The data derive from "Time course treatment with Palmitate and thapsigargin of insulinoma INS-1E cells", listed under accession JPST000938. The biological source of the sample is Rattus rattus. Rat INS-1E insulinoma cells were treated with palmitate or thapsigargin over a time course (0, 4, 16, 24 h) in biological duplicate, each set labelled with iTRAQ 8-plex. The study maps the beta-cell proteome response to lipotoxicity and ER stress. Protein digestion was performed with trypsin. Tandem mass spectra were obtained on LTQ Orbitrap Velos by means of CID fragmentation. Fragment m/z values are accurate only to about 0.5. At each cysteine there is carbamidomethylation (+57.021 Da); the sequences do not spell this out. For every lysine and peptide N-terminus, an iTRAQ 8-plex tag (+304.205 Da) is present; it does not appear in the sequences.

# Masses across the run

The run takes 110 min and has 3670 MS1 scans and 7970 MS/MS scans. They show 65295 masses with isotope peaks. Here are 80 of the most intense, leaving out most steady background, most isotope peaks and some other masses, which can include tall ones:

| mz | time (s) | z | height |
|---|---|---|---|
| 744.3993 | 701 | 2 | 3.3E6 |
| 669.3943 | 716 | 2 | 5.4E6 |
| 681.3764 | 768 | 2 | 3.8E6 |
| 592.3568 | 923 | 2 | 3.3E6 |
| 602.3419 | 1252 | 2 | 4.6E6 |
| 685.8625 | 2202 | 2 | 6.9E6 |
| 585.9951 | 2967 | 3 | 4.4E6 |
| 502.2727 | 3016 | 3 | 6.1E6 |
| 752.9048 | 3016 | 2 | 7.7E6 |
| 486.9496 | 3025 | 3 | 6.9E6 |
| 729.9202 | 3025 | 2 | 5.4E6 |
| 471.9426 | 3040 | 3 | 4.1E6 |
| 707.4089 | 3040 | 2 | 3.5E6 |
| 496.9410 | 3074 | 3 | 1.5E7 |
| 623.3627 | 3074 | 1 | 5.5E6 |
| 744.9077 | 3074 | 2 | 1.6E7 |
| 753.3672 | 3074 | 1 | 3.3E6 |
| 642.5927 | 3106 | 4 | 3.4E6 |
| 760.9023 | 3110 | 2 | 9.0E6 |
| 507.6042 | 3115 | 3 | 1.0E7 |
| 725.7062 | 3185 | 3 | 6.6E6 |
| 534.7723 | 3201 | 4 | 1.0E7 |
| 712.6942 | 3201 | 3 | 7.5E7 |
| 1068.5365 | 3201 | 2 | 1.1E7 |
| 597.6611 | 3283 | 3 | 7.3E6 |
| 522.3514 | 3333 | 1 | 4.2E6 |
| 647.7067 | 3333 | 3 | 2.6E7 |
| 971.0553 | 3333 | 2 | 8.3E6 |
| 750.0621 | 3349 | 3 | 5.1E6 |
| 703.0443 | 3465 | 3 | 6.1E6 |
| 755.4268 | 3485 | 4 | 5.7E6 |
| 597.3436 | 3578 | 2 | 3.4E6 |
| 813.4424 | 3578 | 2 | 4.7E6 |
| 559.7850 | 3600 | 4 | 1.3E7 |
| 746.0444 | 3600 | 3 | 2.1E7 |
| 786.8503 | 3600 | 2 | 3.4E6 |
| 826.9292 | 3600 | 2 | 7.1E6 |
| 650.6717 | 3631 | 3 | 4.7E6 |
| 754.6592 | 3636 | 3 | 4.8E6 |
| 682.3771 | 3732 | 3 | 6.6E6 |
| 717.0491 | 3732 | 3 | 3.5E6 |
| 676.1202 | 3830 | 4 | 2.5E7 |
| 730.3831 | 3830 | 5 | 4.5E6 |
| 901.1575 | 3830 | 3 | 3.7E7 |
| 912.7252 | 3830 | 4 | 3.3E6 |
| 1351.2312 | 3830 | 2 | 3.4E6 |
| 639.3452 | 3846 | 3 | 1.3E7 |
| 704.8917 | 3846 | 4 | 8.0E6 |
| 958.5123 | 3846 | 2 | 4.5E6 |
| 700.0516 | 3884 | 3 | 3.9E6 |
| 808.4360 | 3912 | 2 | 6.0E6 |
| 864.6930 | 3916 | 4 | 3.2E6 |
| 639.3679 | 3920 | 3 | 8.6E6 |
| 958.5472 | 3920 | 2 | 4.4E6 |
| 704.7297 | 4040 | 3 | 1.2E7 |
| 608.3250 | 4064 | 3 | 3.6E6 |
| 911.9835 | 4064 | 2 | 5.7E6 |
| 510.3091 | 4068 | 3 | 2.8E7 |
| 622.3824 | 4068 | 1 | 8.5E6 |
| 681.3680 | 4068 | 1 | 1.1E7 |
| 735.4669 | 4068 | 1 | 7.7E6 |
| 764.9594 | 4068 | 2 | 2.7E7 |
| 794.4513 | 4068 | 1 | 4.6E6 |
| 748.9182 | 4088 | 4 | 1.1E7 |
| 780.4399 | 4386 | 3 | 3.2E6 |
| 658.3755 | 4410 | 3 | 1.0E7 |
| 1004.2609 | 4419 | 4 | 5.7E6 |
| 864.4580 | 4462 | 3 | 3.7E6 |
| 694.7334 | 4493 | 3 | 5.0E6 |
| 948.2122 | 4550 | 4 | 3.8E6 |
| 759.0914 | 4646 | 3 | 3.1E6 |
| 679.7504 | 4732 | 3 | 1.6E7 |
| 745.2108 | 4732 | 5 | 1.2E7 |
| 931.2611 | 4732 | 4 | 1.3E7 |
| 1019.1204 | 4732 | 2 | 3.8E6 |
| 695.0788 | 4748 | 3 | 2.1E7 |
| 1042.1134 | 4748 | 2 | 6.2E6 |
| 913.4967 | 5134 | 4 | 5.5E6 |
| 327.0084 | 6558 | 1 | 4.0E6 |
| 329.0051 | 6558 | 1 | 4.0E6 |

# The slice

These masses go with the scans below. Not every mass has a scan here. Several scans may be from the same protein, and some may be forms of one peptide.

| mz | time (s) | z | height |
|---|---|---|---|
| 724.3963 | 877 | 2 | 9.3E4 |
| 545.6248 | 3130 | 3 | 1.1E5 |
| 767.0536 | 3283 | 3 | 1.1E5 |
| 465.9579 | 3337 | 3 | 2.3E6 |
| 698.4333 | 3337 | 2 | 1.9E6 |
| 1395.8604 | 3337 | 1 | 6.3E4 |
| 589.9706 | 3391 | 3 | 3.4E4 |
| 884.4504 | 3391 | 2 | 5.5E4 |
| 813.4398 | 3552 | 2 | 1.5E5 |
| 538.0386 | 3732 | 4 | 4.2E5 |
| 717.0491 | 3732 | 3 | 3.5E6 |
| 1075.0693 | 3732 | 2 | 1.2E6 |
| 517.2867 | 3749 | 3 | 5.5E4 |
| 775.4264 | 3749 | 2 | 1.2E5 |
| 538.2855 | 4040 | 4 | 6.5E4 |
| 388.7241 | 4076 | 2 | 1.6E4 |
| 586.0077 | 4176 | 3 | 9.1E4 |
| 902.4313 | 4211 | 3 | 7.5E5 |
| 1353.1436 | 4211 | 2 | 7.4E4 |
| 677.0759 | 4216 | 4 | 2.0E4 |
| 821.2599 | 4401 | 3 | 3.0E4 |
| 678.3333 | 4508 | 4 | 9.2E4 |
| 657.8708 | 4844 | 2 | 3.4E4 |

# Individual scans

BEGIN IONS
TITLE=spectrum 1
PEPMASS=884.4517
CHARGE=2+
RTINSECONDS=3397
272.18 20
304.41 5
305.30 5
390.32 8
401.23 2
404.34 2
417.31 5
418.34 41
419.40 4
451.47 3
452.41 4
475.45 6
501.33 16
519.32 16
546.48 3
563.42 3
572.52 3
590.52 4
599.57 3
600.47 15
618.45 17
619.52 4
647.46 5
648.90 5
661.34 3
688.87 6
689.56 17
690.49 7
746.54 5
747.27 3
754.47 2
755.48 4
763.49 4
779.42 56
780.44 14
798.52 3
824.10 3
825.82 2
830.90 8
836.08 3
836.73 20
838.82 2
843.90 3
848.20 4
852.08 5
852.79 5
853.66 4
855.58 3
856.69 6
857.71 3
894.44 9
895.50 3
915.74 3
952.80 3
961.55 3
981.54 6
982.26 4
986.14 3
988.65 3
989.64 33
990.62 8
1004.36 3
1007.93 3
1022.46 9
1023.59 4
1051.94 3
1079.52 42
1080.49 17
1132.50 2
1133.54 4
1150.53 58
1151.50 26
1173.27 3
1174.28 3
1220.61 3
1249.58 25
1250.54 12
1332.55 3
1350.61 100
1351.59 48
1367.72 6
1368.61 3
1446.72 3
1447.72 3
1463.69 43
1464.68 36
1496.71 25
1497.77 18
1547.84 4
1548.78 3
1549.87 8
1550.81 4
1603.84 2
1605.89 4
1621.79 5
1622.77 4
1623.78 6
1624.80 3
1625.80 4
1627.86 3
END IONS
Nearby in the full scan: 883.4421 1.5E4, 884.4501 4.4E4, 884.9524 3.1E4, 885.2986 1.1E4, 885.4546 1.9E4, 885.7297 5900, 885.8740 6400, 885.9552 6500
What it could be: {"ITVAGQDCAFEPR": 0.99}
From: Plexin-B2 (Plxnb2, A6K7K6, Rattus norvegicus)
Assigned peaks: [(272.18, "y2"), (401.23, "y3"), (779.42, "y6"), (894.44, "y7"), (1022.46, "y8"), (1079.52, "y9"), (1150.53, "y10"), (1249.58, "y11"), (1350.61, "y12"), (418.34, "b1"), (519.32, "b2"), (618.45, "b3"), (689.56, "b4"), (746.54, "b5"), (989.64, "b7"), (1220.61, "b9"), (1367.72, "b10"), (1496.71, "b11"), (1004.36, "y8-18"), (1133.54, "y10-17"), (1332.55, "y12-18"), (501.33, "b2-18"), (600.47, "b3-18"), (590.52, "a3"), (961.55, "a7"), (419.40, "b1 isotope"), (619.52, "b3 isotope"), (690.49, "b4 isotope"), (780.44, "y6 isotope"), (895.50, "y7 isotope"), (990.62, "b7 isotope"), (1023.59, "y8 isotope"), (1080.49, "y9 isotope"), (1151.50, "y10 isotope"), (1250.54, "y11 isotope"), (1351.59, "y12 isotope"), (1368.61, "b10 isotope"), (1497.77, "b11 isotope")]

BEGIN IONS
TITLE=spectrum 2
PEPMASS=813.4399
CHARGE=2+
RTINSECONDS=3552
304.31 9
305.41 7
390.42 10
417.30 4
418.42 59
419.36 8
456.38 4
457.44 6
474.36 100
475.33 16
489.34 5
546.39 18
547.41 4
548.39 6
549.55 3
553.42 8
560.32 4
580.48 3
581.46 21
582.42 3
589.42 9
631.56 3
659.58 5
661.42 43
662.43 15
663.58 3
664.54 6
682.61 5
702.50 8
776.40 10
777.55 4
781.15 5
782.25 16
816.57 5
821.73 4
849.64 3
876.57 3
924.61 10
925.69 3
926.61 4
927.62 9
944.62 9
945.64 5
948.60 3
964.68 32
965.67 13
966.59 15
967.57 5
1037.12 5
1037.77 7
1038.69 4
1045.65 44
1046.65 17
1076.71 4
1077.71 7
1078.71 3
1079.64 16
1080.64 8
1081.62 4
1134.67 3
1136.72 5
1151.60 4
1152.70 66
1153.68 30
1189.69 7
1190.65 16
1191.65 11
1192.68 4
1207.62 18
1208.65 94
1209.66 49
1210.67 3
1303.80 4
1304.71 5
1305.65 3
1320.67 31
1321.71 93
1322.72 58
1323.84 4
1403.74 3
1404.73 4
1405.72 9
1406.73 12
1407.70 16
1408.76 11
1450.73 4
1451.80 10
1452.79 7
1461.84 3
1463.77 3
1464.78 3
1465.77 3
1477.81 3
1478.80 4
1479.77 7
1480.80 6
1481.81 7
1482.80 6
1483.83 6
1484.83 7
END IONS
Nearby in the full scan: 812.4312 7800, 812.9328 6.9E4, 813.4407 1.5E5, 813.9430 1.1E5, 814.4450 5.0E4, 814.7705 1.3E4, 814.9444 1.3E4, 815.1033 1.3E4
What it could be: {"LYTQNIDGLER": 0.99}
From: Sirtuin 3 (Sirt3, A0A8I5XWT5, Rattus norvegicus)
Assigned peaks: [(304.31, "y2"), (417.30, "y3"), (474.36, "y4"), (589.42, "y5"), (702.50, "y6"), (816.57, "y7"), (944.62, "y8"), (1045.65, "y9"), (1208.65, "y10"), (418.42, "b1"), (581.46, "b2"), (682.61, "b3"), (924.61, "b5"), (1037.77, "b6"), (1152.70, "b7"), (1451.80, "b10"), (456.38, "y4-18"), (926.61, "y8-18"), (927.62, "y8-17"), (1190.65, "y10-18"), (664.54, "b3-18"), (1134.67, "b7-18"), (1304.71, "b9-18"), (390.42, "a1"), (553.42, "a2"), (419.36, "b1 isotope"), (475.33, "y4 isotope"), (582.42, "b2 isotope"), (925.69, "b5 isotope"), (945.64, "y8 isotope"), (1038.69, "b6 isotope"), (1046.65, "y9 isotope"), (1153.68, "b7 isotope"), (1305.65, "b9-18 isotope"), (1452.79, "b10 isotope")]

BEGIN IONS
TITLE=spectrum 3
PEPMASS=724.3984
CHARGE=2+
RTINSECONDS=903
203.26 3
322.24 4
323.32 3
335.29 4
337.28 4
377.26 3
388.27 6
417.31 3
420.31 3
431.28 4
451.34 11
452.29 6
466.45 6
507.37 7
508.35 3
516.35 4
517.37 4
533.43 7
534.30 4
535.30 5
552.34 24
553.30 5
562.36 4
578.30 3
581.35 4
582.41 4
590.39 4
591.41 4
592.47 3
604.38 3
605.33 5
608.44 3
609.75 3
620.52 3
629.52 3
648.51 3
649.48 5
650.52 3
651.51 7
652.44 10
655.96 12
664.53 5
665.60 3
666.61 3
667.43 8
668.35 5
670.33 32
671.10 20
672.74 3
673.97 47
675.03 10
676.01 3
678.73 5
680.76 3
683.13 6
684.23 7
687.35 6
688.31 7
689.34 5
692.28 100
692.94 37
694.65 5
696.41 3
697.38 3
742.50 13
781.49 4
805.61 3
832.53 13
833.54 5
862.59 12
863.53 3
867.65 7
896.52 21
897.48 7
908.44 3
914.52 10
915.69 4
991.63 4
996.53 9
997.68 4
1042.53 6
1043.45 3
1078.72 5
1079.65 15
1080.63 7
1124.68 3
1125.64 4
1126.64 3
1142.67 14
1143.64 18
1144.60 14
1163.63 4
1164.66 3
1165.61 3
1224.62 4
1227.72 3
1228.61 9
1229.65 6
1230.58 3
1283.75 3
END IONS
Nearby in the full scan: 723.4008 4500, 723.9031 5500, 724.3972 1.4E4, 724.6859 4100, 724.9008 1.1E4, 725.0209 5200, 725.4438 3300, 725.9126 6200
What it could be: {"M(+15.99)ESIDTK": 0.90}
From: YTH domain-containing protein 1 (Ythdc1, Q9QY02, Rattus norvegicus)
Assigned peaks: [(451.34, "y1"), (552.34, "y2"), (667.43, "y3"), (996.53, "y6"), (452.29, "b1"), (581.35, "b2"), (668.35, "b3"), (781.49, "b4"), (896.52, "b5"), (649.48, "y3-18"), (897.48, "b5 isotope"), (997.68, "y6 isotope")]

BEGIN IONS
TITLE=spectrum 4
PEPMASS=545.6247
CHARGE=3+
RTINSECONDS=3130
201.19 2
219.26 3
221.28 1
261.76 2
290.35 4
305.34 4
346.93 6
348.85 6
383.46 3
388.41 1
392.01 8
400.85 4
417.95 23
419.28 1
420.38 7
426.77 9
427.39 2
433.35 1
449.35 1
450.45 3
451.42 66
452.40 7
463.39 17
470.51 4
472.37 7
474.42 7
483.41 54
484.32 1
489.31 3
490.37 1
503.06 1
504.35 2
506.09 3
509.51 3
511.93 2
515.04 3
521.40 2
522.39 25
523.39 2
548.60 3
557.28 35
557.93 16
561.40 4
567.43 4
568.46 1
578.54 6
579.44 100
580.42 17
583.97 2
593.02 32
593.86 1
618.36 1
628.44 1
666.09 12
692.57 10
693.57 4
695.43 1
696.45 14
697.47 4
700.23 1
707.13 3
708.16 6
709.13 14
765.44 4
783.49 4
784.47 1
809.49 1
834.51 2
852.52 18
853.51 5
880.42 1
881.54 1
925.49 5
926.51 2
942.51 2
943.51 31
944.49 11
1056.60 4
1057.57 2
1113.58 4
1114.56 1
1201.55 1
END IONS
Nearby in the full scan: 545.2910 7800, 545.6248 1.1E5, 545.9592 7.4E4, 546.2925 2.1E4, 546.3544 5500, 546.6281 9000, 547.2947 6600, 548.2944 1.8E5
What it could be: {"DFESCLGAK": 0.99}
From: Cytoplasmic aconitate hydratase (Aco1, Q63270, Rattus norvegicus)
Assigned peaks: [(451.42, "y1"), (522.39, "y2"), (261.76, "y2^2+"), (579.44, "y3"), (290.35, "y3^2+"), (692.57, "y4"), (346.93, "y4^2+"), (852.52, "y5"), (426.77, "y5^2+"), (470.51, "y6^2+"), (420.38, "b1"), (567.43, "b2"), (696.45, "b3"), (783.49, "b4"), (943.51, "b5"), (472.37, "b5^2+"), (1056.60, "b6"), (1113.58, "b7"), (557.28, "b7^2+"), (593.02, "b8^2+"), (561.40, "y3-18"), (417.95, "y5-18^2+"), (765.44, "b4-18"), (925.49, "b5-18"), (463.39, "b5-18^2+"), (452.40, "y1 isotope"), (523.39, "y2 isotope"), (568.46, "b2 isotope"), (580.42, "y3 isotope"), (693.57, "y4 isotope"), (697.47, "b3 isotope"), (784.47, "b4 isotope"), (853.51, "y5 isotope"), (926.51, "b5-18 isotope"), (944.49, "b5 isotope"), (1057.57, "b6 isotope"), (1114.56, "b7 isotope")]

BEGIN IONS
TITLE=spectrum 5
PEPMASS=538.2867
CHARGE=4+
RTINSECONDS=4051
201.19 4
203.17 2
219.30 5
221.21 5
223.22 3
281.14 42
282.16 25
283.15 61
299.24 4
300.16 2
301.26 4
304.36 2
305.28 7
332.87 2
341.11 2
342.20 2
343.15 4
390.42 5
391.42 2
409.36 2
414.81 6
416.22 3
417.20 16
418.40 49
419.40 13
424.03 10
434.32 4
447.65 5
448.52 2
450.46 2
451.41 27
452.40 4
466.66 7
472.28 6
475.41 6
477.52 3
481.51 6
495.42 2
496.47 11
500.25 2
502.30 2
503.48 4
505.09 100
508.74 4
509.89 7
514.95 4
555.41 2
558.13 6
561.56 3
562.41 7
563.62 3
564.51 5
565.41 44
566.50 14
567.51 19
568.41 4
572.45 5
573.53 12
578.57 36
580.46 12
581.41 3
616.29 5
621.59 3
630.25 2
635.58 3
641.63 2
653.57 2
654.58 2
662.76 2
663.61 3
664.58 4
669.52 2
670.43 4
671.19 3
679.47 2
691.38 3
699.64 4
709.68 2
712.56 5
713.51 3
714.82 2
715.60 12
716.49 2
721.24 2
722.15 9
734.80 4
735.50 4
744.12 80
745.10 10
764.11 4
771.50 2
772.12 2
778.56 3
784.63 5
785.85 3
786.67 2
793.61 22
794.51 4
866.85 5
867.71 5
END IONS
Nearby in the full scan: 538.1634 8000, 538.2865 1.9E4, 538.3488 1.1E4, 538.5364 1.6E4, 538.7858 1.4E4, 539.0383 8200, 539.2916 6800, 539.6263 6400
What it could be: not identified

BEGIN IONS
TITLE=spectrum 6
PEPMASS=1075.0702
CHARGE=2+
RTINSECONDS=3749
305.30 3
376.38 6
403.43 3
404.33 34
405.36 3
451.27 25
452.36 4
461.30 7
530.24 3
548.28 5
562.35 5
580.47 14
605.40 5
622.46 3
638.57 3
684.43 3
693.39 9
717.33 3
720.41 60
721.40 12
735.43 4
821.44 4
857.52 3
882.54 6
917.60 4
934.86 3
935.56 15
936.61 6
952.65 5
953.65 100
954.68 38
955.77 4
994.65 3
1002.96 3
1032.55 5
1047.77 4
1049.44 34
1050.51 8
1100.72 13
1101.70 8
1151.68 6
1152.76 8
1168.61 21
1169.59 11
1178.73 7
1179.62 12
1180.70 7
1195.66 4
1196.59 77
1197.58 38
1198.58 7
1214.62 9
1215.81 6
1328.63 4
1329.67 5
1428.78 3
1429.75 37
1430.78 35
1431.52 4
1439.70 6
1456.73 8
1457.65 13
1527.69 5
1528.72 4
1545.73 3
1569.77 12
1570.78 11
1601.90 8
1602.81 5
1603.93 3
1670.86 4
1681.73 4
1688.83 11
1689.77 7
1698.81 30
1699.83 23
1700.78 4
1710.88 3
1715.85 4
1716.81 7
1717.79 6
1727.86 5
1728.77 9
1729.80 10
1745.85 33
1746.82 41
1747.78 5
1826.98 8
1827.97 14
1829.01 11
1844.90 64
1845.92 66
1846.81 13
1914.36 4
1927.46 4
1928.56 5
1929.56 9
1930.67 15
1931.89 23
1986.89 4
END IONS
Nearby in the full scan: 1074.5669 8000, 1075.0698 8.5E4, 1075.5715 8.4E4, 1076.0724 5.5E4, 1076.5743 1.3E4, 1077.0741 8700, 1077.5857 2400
What it could be: {"VGSGDTNNFPYLEK": 0.99}
From: N-acetylneuraminate-9-phosphate synthase (Nans, A0A8I6GKW3, Rattus norvegicus)
Assigned peaks: [(451.27, "y1"), (580.47, "y2"), (693.39, "y3"), (953.65, "y5"), (1100.72, "y6"), (1214.62, "y7"), (1429.75, "y9"), (1601.90, "y11"), (1688.83, "y12"), (1745.85, "y13"), (404.33, "b1"), (461.30, "b2"), (548.28, "b3"), (605.40, "b4"), (720.41, "b5"), (821.44, "b6"), (1049.44, "b8"), (1196.59, "b9"), (1456.73, "b11"), (1569.77, "b12"), (1698.81, "b13"), (562.35, "y2-18"), (1527.69, "y10-17"), (1727.86, "y13-18"), (1728.77, "y13-17"), (530.24, "b3-18"), (917.60, "b7-18"), (1032.55, "b8-17"), (1178.73, "b9-18"), (1179.62, "b9-17"), (1439.70, "b11-17"), (1681.73, "b13-17"), (376.38, "a1"), (1168.61, "a9"), (1428.78, "a11"), (935.56, "b7 or y5-18"), (405.36, "b1 isotope"), (452.36, "y1 isotope"), (721.40, "b5 isotope"), (954.68, "y5 isotope"), (1050.51, "b8 isotope"), (1101.70, "y6 isotope"), (1180.70, "b9-17 isotope"), (1197.58, "b9 isotope"), (1215.81, "y7 isotope"), (1430.78, "y9 isotope"), (1528.72, "y10-17 isotope"), (1570.78, "b12 isotope"), (1602.81, "y11 isotope"), (1689.77, "y12 isotope"), (1699.83, "b13 isotope"), (1729.80, "y13-17 isotope"), (1746.82, "y13 isotope")]

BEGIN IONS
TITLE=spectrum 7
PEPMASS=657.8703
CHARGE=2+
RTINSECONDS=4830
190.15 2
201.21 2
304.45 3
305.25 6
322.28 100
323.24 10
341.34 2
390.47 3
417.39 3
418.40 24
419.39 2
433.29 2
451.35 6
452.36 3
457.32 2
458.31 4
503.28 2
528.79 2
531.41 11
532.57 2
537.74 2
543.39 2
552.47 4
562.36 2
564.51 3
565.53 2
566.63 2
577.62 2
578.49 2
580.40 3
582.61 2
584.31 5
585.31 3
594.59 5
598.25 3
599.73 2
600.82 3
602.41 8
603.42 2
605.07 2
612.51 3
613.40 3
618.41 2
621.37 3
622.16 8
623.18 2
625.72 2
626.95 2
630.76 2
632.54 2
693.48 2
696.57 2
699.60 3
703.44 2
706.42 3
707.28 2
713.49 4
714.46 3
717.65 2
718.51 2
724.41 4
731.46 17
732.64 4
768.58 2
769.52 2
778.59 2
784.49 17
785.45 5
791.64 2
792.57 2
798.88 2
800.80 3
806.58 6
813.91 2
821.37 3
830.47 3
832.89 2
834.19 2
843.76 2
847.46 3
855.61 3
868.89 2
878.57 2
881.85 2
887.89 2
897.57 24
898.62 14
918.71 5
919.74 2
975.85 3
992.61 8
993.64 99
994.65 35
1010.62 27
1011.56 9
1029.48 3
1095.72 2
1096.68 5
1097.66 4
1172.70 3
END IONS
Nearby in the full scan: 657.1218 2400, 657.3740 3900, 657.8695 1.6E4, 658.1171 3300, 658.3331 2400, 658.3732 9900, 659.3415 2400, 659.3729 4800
What it could be: {"LLAEFDFR": 0.99}
From: Growth arrest-specific protein 6 (Gas6, Q63772, Rattus norvegicus)
Assigned peaks: [(322.28, "y2"), (584.31, "y4"), (784.49, "y6"), (897.57, "y7"), (418.40, "b1"), (531.41, "b2"), (602.41, "b3"), (731.46, "b4"), (878.57, "b5"), (993.64, "b6"), (305.25, "y2-17"), (390.47, "a1"), (419.39, "b1 isotope"), (532.57, "b2 isotope"), (585.31, "y4 isotope"), (603.42, "b3 isotope"), (732.64, "b4 isotope"), (785.45, "y6 isotope"), (898.62, "y7 isotope"), (994.65, "b6 isotope")]

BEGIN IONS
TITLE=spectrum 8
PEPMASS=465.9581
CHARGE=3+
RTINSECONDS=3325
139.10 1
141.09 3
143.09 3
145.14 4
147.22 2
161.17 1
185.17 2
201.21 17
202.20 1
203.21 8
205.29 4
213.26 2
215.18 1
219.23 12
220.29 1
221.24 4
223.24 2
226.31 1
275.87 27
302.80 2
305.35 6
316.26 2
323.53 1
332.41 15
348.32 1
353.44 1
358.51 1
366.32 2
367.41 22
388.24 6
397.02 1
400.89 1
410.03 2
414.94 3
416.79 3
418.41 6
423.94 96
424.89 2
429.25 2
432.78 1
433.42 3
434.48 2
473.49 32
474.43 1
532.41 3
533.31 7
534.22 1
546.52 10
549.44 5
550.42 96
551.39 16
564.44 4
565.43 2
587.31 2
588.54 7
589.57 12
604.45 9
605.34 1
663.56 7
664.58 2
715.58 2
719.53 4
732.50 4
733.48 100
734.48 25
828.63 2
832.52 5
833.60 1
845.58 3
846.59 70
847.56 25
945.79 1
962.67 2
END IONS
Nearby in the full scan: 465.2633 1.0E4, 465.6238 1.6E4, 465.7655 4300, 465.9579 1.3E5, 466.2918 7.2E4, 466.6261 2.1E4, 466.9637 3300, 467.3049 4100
What it could be: {"LDAELVK": 0.98}
From: Charged multivesicular body protein 5 (Chmp5, Q4QQV8, Rattus norvegicus)
Assigned peaks: [(550.42, "y2"), (275.87, "y2^2+"), (663.56, "y3"), (332.41, "y3^2+"), (418.41, "b1"), (533.31, "b2"), (604.45, "b3"), (733.48, "b4"), (367.41, "b4^2+"), (846.59, "b5"), (423.94, "b5^2+"), (473.49, "b6^2+"), (433.42, "y1-18"), (532.41, "y2-18"), (845.58, "y5-18"), (414.94, "b5-18^2+"), (534.22, "b2 isotope"), (551.39, "y2 isotope"), (605.34, "b3 isotope"), (664.58, "y3 isotope"), (734.48, "b4 isotope"), (847.56, "b5 isotope")]

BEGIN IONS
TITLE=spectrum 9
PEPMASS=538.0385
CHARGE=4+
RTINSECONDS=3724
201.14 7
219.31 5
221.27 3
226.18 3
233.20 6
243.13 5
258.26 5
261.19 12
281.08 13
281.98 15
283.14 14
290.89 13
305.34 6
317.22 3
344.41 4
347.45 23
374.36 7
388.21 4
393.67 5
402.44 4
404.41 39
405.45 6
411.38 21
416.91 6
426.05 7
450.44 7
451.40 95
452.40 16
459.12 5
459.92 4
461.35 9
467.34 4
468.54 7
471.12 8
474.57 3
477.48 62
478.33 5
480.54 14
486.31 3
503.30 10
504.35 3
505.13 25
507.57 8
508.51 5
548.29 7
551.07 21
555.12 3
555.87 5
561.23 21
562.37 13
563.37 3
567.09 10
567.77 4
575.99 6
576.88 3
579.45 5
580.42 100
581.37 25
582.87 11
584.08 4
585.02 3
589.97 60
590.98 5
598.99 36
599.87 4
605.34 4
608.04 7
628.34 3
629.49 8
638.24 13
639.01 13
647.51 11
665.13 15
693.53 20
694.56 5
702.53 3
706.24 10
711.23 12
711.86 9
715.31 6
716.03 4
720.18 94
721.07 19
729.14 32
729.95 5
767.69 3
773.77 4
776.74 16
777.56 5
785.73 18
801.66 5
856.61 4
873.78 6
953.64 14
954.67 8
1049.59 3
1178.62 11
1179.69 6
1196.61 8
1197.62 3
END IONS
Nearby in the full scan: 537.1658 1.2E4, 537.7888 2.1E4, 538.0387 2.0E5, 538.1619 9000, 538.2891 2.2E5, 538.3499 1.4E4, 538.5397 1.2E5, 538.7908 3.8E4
The same neutral mass as scan 6, at another charge and at about the same time. The peaks in common include that scan's b2, b4, b8, b9, y1, y2, y3 and y5.
What it could be: {"VGSGDTNNFPYLEK": 0.99}
From: N-acetylneuraminate-9-phosphate synthase (Nans, A0A8I6GKW3, Rattus norvegicus)
Assigned peaks: [(451.40, "y1"), (580.42, "y2"), (290.89, "y2^2+"), (693.53, "y3"), (347.45, "y3^2+"), (856.61, "y4"), (953.64, "y5"), (477.48, "y5^2+"), (551.07, "y6^2+"), (608.04, "y7^2+"), (665.13, "y8^2+"), (801.66, "y11^2+"), (404.41, "b1"), (461.35, "b2"), (605.34, "b4"), (411.38, "b6^2+"), (1049.59, "b8"), (1196.61, "b9"), (598.99, "b9^2+"), (647.51, "b10^2+"), (729.14, "b11^2+"), (785.73, "b12^2+"), (1178.62, "b9-18"), (589.97, "b9-18^2+"), (720.18, "b11-18^2+"), (776.74, "b12-18^2+"), (405.45, "b1 isotope"), (452.40, "y1 isotope"), (581.37, "y2 isotope"), (694.56, "y3 isotope"), (954.67, "y5 isotope"), (1179.69, "b9-18 isotope"), (1197.62, "b9 isotope")]

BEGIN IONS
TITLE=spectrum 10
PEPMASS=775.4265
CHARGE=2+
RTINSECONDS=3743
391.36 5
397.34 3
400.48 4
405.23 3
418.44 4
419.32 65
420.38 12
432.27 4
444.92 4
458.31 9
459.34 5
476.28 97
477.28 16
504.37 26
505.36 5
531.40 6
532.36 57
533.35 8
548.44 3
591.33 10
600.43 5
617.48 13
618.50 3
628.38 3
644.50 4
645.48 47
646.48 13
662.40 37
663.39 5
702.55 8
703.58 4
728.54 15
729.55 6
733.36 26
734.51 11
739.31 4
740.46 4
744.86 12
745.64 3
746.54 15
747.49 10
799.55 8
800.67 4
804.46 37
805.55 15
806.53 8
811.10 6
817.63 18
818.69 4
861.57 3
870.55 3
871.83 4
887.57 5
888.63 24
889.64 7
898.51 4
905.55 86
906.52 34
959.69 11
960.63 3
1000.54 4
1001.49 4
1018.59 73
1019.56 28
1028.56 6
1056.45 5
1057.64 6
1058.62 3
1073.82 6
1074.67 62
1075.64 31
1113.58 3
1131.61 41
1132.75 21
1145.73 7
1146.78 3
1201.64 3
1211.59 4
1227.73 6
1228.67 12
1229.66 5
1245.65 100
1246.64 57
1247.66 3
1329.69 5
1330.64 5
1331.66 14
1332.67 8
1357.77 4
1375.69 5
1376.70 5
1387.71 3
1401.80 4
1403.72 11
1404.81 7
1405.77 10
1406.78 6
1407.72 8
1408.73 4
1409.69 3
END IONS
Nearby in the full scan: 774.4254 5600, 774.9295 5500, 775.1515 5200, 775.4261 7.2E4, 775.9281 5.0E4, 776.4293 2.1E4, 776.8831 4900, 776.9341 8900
What it could be: {"NLLTAAADATER": 0.99}
From: ATP-binding cassette sub-family D member 1 (Abcd1, D3ZHR2, Rattus norvegicus)
Assigned peaks: [(405.23, "y3"), (476.28, "y4"), (591.33, "y5"), (662.40, "y6"), (733.36, "y7"), (804.46, "y8"), (905.55, "y9"), (1018.59, "y10"), (1131.61, "y11"), (419.32, "b1"), (532.36, "b2"), (645.48, "b3"), (746.54, "b4"), (817.63, "b5"), (888.63, "b6"), (959.69, "b7"), (1074.67, "b8"), (1145.73, "b9"), (458.31, "y4-18"), (887.57, "y9-18"), (1000.54, "y10-18"), (1113.58, "y11-18"), (628.38, "b3-17"), (728.54, "b4-18"), (799.55, "b5-18"), (870.55, "b6-18"), (1057.64, "b8-17"), (1228.67, "b10-18"), (1357.77, "b11-18"), (391.36, "a1"), (504.37, "a2"), (617.48, "a3"), (420.38, "b1 isotope"), (477.28, "y4 isotope"), (533.35, "b2 isotope"), (646.48, "b3 isotope"), (663.39, "y6 isotope"), (734.51, "y7 isotope"), (805.55, "y8 isotope"), (818.69, "b5 isotope"), (889.64, "b6 isotope"), (906.52, "y9 isotope"), (960.63, "b7 isotope"), (1019.56, "y10 isotope"), (1058.62, "b8-17 isotope"), (1075.64, "b8 isotope"), (1132.75, "y11 isotope"), (1146.78, "b9 isotope")]

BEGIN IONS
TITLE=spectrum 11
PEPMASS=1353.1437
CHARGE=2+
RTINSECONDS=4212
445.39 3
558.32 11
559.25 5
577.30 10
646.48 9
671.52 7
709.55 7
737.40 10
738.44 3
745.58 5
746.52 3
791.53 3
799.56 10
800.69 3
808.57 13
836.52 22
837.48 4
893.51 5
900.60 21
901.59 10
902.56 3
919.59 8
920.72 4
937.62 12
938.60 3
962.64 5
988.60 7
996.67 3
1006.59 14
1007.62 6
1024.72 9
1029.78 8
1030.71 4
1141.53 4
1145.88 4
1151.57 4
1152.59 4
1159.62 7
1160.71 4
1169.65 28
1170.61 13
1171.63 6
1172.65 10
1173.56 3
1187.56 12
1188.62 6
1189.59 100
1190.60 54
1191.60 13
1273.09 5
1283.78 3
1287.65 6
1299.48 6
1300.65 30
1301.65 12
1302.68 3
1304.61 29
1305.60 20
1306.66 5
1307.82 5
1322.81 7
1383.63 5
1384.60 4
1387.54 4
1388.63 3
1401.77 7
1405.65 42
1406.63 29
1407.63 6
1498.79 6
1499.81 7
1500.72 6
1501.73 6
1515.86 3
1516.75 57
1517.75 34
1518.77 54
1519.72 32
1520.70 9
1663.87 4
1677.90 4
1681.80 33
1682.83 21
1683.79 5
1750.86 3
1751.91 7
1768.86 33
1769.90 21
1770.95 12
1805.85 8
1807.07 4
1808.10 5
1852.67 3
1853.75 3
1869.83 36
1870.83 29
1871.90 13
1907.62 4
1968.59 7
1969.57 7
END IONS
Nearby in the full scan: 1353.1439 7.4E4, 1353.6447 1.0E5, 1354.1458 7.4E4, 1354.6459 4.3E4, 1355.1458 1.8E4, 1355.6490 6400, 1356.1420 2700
What it could be: {"GTNCVTSYLTDCETQLSQAPR": 0.99}
From: Fatty-acid amide hydrolase 1 (Faah, P97612, Rattus norvegicus)
Assigned peaks: [(558.32, "y5"), (671.52, "y6"), (799.56, "y7"), (900.60, "y8"), (1189.59, "y10"), (1304.61, "y11"), (1405.65, "y12"), (1518.77, "y13"), (1681.80, "y14"), (1768.86, "y15"), (1869.83, "y16"), (577.30, "b3"), (737.40, "b4"), (836.52, "b5"), (937.62, "b6"), (1024.72, "b7"), (1187.56, "b8"), (1300.65, "b9"), (1401.77, "b10"), (1516.75, "b11"), (1805.85, "b13"), (1287.65, "y11-17"), (1663.87, "y14-18"), (1750.86, "y15-18"), (445.39, "b2-18"), (919.59, "b6-18"), (1006.59, "b7-18"), (1169.65, "b8-18"), (1283.78, "b9-17"), (1383.63, "b10-18"), (1498.79, "b11-18"), (1499.81, "b11-17"), (808.57, "a5"), (996.67, "a7"), (1159.62, "a8"), (1172.65, "y20^2+ or y10-17"), (738.44, "b4 isotope"), (800.69, "y7 isotope"), (837.48, "b5 isotope"), (901.59, "y8 isotope"), (920.72, "b6-18 isotope"), (938.60, "b6 isotope"), (1188.62, "b8 isotope"), (1190.60, "y10 isotope"), (1301.65, "b9 isotope"), (1305.60, "y11 isotope"), (1406.63, "y12 isotope"), (1517.75, "b11 isotope"), (1519.72, "y13 isotope"), (1682.83, "y14 isotope"), (1769.90, "y15 isotope"), (1870.83, "y16 isotope")]

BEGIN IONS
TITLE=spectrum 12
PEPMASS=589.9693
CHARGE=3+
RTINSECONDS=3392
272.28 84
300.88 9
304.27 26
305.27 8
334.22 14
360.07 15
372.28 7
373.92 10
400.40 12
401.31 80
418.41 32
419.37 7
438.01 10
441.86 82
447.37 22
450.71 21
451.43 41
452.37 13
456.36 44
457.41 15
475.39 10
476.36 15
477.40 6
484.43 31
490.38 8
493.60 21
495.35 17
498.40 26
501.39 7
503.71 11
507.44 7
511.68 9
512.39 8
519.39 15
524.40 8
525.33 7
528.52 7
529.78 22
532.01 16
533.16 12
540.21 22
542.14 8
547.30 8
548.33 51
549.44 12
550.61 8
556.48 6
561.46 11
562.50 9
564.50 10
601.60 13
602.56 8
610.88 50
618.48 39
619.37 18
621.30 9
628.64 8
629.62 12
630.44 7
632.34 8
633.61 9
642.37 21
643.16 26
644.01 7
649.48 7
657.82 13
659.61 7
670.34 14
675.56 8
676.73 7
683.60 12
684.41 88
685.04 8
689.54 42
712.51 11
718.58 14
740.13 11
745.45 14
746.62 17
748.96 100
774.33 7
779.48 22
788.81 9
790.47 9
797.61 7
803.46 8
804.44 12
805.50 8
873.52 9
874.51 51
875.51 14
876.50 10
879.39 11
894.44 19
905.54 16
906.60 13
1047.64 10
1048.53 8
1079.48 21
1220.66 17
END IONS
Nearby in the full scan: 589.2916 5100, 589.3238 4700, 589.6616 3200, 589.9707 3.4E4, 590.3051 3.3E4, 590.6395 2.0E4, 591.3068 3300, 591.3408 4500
Same neutral mass as scan 1, at another charge and at about the same time. Shared peaks include that scan's b4, b5, b9, y2, y3, y6, y7 and y9.
What it could be: {"ITVAGQDCAFEPR": 0.99}
From: Plexin-B2 (Plxnb2, A6K7K6, Rattus norvegicus)
Assigned peaks: [(272.28, "y2"), (401.31, "y3"), (548.33, "y4"), (619.37, "y5"), (779.48, "y6"), (894.44, "y7"), (1079.48, "y9"), (418.41, "b1"), (519.39, "b2"), (618.48, "b3"), (689.54, "b4"), (746.62, "b5"), (874.51, "b6"), (438.01, "b6^2+"), (495.35, "b7^2+"), (1220.66, "b9"), (610.88, "b9^2+"), (684.41, "b10^2+"), (748.96, "b11^2+"), (797.61, "b12^2+"), (501.39, "b2-18"), (675.56, "b10-18^2+"), (740.13, "b11-18^2+"), (718.58, "a5"), (419.37, "b1 isotope"), (549.44, "y4 isotope"), (875.51, "b6 isotope")]

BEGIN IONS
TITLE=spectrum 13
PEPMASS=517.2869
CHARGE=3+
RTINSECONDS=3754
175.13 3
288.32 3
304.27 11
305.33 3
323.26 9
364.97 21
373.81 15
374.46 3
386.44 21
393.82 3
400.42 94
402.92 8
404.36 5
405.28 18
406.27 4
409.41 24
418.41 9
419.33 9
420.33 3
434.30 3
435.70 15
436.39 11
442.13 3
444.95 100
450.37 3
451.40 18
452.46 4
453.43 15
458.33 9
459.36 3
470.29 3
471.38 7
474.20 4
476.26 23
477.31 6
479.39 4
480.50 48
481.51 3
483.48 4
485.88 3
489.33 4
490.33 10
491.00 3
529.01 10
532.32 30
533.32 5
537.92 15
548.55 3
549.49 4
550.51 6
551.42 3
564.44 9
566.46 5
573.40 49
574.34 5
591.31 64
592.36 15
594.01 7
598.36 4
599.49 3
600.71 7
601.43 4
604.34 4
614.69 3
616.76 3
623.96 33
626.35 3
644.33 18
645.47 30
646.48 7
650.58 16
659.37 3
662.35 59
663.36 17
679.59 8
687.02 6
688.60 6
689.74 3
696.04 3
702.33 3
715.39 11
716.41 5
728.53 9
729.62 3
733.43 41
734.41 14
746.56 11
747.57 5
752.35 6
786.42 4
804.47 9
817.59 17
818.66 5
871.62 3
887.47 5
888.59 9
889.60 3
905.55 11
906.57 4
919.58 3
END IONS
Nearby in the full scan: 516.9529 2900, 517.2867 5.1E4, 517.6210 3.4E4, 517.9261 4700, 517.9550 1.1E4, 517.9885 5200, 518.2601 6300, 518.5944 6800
The same neutral mass as scan 10, at another charge and at about the same time. Recurring here: that scan's b6, y3, y4, y5, y6, y7, y8 and y9.
What it could be: {"NLLTAAADATER": 0.99}
From: ATP-binding cassette sub-family D member 1 (Abcd1, D3ZHR2, Rattus norvegicus)
Assigned peaks: [(175.13, "y1"), (304.27, "y2"), (405.28, "y3"), (476.26, "y4"), (591.31, "y5"), (662.35, "y6"), (733.43, "y7"), (804.47, "y8"), (402.92, "y8^2+"), (905.55, "y9"), (453.43, "y9^2+"), (566.46, "y11^2+"), (419.33, "b1"), (532.32, "b2"), (645.47, "b3"), (746.56, "b4"), (817.59, "b5"), (888.59, "b6"), (444.95, "b6^2+"), (480.50, "b7^2+"), (537.92, "b8^2+"), (573.40, "b9^2+"), (623.96, "b10^2+"), (644.33, "y6-18"), (715.39, "y7-18"), (728.53, "b4-18"), (529.01, "b8-18^2+"), (564.44, "b9-18^2+"), (679.59, "b11-18^2+"), (406.27, "y3 isotope"), (420.33, "b1 isotope"), (477.31, "y4 isotope"), (533.32, "b2 isotope"), (592.36, "y5 isotope"), (646.48, "b3 isotope"), (663.36, "y6 isotope"), (716.41, "y7-18 isotope"), (729.62, "b4-18 isotope"), (734.41, "y7 isotope"), (747.57, "b4 isotope"), (818.66, "b5 isotope"), (889.60, "b6 isotope"), (906.57, "y9 isotope")]

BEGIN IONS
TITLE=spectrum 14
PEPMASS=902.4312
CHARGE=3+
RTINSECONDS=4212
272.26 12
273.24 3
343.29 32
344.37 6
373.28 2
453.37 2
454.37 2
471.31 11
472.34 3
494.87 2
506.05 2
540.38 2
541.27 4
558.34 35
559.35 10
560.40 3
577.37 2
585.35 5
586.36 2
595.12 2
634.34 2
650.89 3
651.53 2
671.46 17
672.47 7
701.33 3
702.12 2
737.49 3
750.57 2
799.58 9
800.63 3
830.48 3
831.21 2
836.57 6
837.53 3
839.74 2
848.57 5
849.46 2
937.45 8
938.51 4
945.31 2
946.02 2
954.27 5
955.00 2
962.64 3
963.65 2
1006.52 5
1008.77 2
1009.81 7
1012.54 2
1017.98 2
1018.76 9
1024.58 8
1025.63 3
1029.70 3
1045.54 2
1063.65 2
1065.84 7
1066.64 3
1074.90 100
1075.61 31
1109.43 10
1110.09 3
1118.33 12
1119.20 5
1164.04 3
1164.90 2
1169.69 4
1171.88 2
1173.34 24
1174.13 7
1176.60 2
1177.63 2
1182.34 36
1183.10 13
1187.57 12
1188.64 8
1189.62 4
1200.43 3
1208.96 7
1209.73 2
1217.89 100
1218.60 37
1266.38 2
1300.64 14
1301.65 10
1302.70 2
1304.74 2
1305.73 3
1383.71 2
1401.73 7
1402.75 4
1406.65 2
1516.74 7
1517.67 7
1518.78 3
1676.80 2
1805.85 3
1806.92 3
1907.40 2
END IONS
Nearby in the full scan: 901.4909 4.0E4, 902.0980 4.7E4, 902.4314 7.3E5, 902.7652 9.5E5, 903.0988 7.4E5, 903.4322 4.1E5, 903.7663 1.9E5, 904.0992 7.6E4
The same neutral mass as scan 11, in a different charge state and at about the same time. Recurring here: that scan's b9, b10, b11, b13, y5, y6, y7 and y11.
What it could be: {"GTNCVTSYLTDCETQLSQAPR": 0.99}
From: Fatty-acid amide hydrolase 1 (Faah, P97612, Rattus norvegicus)
Assigned peaks: [(272.26, "y2"), (343.29, "y3"), (471.31, "y4"), (558.34, "y5"), (671.46, "y6"), (799.58, "y7"), (1029.70, "y9"), (1304.74, "y11"), (577.37, "b3"), (737.49, "b4"), (836.57, "b5"), (937.45, "b6"), (1024.58, "b7"), (1187.57, "b8"), (1300.64, "b9"), (1401.73, "b10"), (701.33, "b10^2+"), (1516.74, "b11"), (1676.80, "b12"), (1805.85, "b13"), (1017.98, "b15^2+"), (1074.90, "b16^2+"), (1118.33, "b17^2+"), (1182.34, "b18^2+"), (1217.89, "b19^2+"), (453.37, "y4-18"), (454.37, "y4-17"), (1006.52, "b7-18"), (1169.69, "b8-18"), (1173.34, "b18-18^2+"), (1109.43, "b17-18^2+ or b17-17^2+"), (472.34, "y4 isotope"), (672.47, "y6 isotope"), (800.63, "y7 isotope"), (837.53, "b5 isotope"), (938.51, "b6 isotope"), (1025.63, "b7 isotope"), (1188.64, "b8 isotope"), (1301.65, "b9 isotope"), (1402.75, "b10 isotope"), (1517.67, "b11 isotope"), (1806.92, "b13 isotope")]

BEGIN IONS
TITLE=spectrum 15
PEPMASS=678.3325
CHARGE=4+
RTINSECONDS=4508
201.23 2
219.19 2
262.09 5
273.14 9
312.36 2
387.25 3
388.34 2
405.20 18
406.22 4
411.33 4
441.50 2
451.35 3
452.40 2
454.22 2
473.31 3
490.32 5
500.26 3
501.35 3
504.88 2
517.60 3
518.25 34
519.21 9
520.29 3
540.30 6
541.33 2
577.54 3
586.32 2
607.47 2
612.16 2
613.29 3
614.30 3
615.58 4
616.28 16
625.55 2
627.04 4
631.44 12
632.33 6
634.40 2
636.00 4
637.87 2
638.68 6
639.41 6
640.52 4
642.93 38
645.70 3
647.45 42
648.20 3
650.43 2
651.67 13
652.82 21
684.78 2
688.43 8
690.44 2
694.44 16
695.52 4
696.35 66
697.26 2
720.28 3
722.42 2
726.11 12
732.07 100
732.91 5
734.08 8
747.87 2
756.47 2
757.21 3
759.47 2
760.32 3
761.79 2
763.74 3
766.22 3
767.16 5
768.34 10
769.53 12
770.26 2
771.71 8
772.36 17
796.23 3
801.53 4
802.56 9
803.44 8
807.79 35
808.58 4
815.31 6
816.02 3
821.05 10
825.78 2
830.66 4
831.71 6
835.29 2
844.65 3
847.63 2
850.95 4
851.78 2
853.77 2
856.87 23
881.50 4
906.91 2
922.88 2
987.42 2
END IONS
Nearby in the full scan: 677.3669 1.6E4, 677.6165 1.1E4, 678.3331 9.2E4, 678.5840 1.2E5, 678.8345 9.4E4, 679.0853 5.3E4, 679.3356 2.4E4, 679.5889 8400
What it could be: unidentified

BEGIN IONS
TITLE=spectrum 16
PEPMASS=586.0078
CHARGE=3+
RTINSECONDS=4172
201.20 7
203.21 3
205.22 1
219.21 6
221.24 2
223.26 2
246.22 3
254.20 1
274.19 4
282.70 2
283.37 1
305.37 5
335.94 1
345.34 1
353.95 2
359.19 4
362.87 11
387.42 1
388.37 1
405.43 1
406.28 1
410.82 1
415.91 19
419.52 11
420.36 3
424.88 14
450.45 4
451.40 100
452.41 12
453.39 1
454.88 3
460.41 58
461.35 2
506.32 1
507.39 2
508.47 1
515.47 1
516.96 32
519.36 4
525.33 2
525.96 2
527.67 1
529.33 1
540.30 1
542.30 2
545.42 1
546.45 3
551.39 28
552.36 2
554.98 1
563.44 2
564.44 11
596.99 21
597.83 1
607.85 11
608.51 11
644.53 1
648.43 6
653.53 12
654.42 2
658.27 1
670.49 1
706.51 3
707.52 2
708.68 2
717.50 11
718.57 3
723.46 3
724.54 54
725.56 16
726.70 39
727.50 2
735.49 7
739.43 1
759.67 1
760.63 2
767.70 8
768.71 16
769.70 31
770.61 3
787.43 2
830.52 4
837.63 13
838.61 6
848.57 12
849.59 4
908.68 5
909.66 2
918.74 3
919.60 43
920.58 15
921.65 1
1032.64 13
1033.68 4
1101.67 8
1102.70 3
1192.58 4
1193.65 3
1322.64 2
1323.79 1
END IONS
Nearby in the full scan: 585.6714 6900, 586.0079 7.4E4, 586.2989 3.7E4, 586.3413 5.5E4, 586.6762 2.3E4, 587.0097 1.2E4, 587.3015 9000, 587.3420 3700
What it could be: {"DVESLALCLK": 0.99}
From: Fatty-acid amide hydrolase 1 (Faah, P97612, Rattus norvegicus)
Assigned peaks: [(451.40, "y1"), (564.44, "y2"), (724.54, "y3"), (362.87, "y3^2+"), (837.63, "y4"), (419.52, "y4^2+"), (908.68, "y5"), (454.88, "y5^2+"), (420.36, "b1"), (519.36, "b2"), (648.43, "b3"), (735.49, "b4"), (848.57, "b5"), (424.88, "b5^2+"), (919.60, "b6"), (460.41, "b6^2+"), (1032.64, "b7"), (516.96, "b7^2+"), (1192.58, "b8"), (596.99, "b8^2+"), (653.53, "b9^2+"), (706.51, "y3-18"), (717.50, "b4-18"), (830.52, "b5-18"), (415.91, "b5-18^2+"), (452.41, "y1 isotope"), (718.57, "b4-18 isotope"), (725.56, "y3 isotope"), (838.61, "y4 isotope"), (849.59, "b5 isotope"), (909.66, "y5 isotope"), (920.58, "b6 isotope"), (1033.68, "b7 isotope"), (1193.65, "b8 isotope")]

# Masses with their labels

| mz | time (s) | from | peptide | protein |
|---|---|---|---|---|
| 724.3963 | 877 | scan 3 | M(+15.99)ESIDTK | Ythdc1 |
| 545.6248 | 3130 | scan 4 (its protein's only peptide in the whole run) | DFESCLGAK | Aco1 (rests on one peptide) |
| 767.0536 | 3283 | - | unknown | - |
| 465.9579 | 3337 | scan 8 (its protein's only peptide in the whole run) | LDAELVK | Chmp5 (rests on one peptide) |
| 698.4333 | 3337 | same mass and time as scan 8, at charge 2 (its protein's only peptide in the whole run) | LDAELVK | Chmp5 (rests on one peptide) |
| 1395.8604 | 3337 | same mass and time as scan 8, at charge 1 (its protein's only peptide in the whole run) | LDAELVK | Chmp5 (rests on one peptide) |
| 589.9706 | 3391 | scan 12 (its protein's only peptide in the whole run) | ITVAGQDCAFEPR | Plxnb2 (rests on one peptide) |
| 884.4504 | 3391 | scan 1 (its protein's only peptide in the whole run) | ITVAGQDCAFEPR | Plxnb2 (rests on one peptide) |
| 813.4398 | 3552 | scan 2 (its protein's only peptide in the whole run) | LYTQNIDGLER | Sirt3 (rests on one peptide) |
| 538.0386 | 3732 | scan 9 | VGSGDTNNFPYLEK | Nans |
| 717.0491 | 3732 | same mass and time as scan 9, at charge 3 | VGSGDTNNFPYLEK | Nans |
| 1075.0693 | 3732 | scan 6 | VGSGDTNNFPYLEK | Nans |
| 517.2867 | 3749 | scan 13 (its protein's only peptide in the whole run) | NLLTAAADATER | Abcd1 (rests on one peptide) |
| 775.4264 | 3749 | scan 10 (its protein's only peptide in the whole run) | NLLTAAADATER | Abcd1 (rests on one peptide) |
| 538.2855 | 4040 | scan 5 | unknown | - |
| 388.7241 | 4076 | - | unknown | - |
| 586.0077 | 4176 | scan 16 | DVESLALCLK | Faah |
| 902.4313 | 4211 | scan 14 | GTNCVTSYLTDCETQLSQAPR | Faah |
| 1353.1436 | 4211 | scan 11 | GTNCVTSYLTDCETQLSQAPR | Faah |
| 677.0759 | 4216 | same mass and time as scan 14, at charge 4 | GTNCVTSYLTDCETQLSQAPR | Faah |
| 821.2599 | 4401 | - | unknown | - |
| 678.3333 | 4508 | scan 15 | unknown | - |
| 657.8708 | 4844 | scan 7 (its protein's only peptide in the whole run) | LLAEFDFR | Gas6 (rests on one peptide) |

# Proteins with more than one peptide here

- Scans 11, 14 and 16: 2 peptides of Fatty-acid amide hydrolase 1 (Faah, P97612, Rattus norvegicus). These scans cover residues 110-130 and 286-295 of its 579 residues.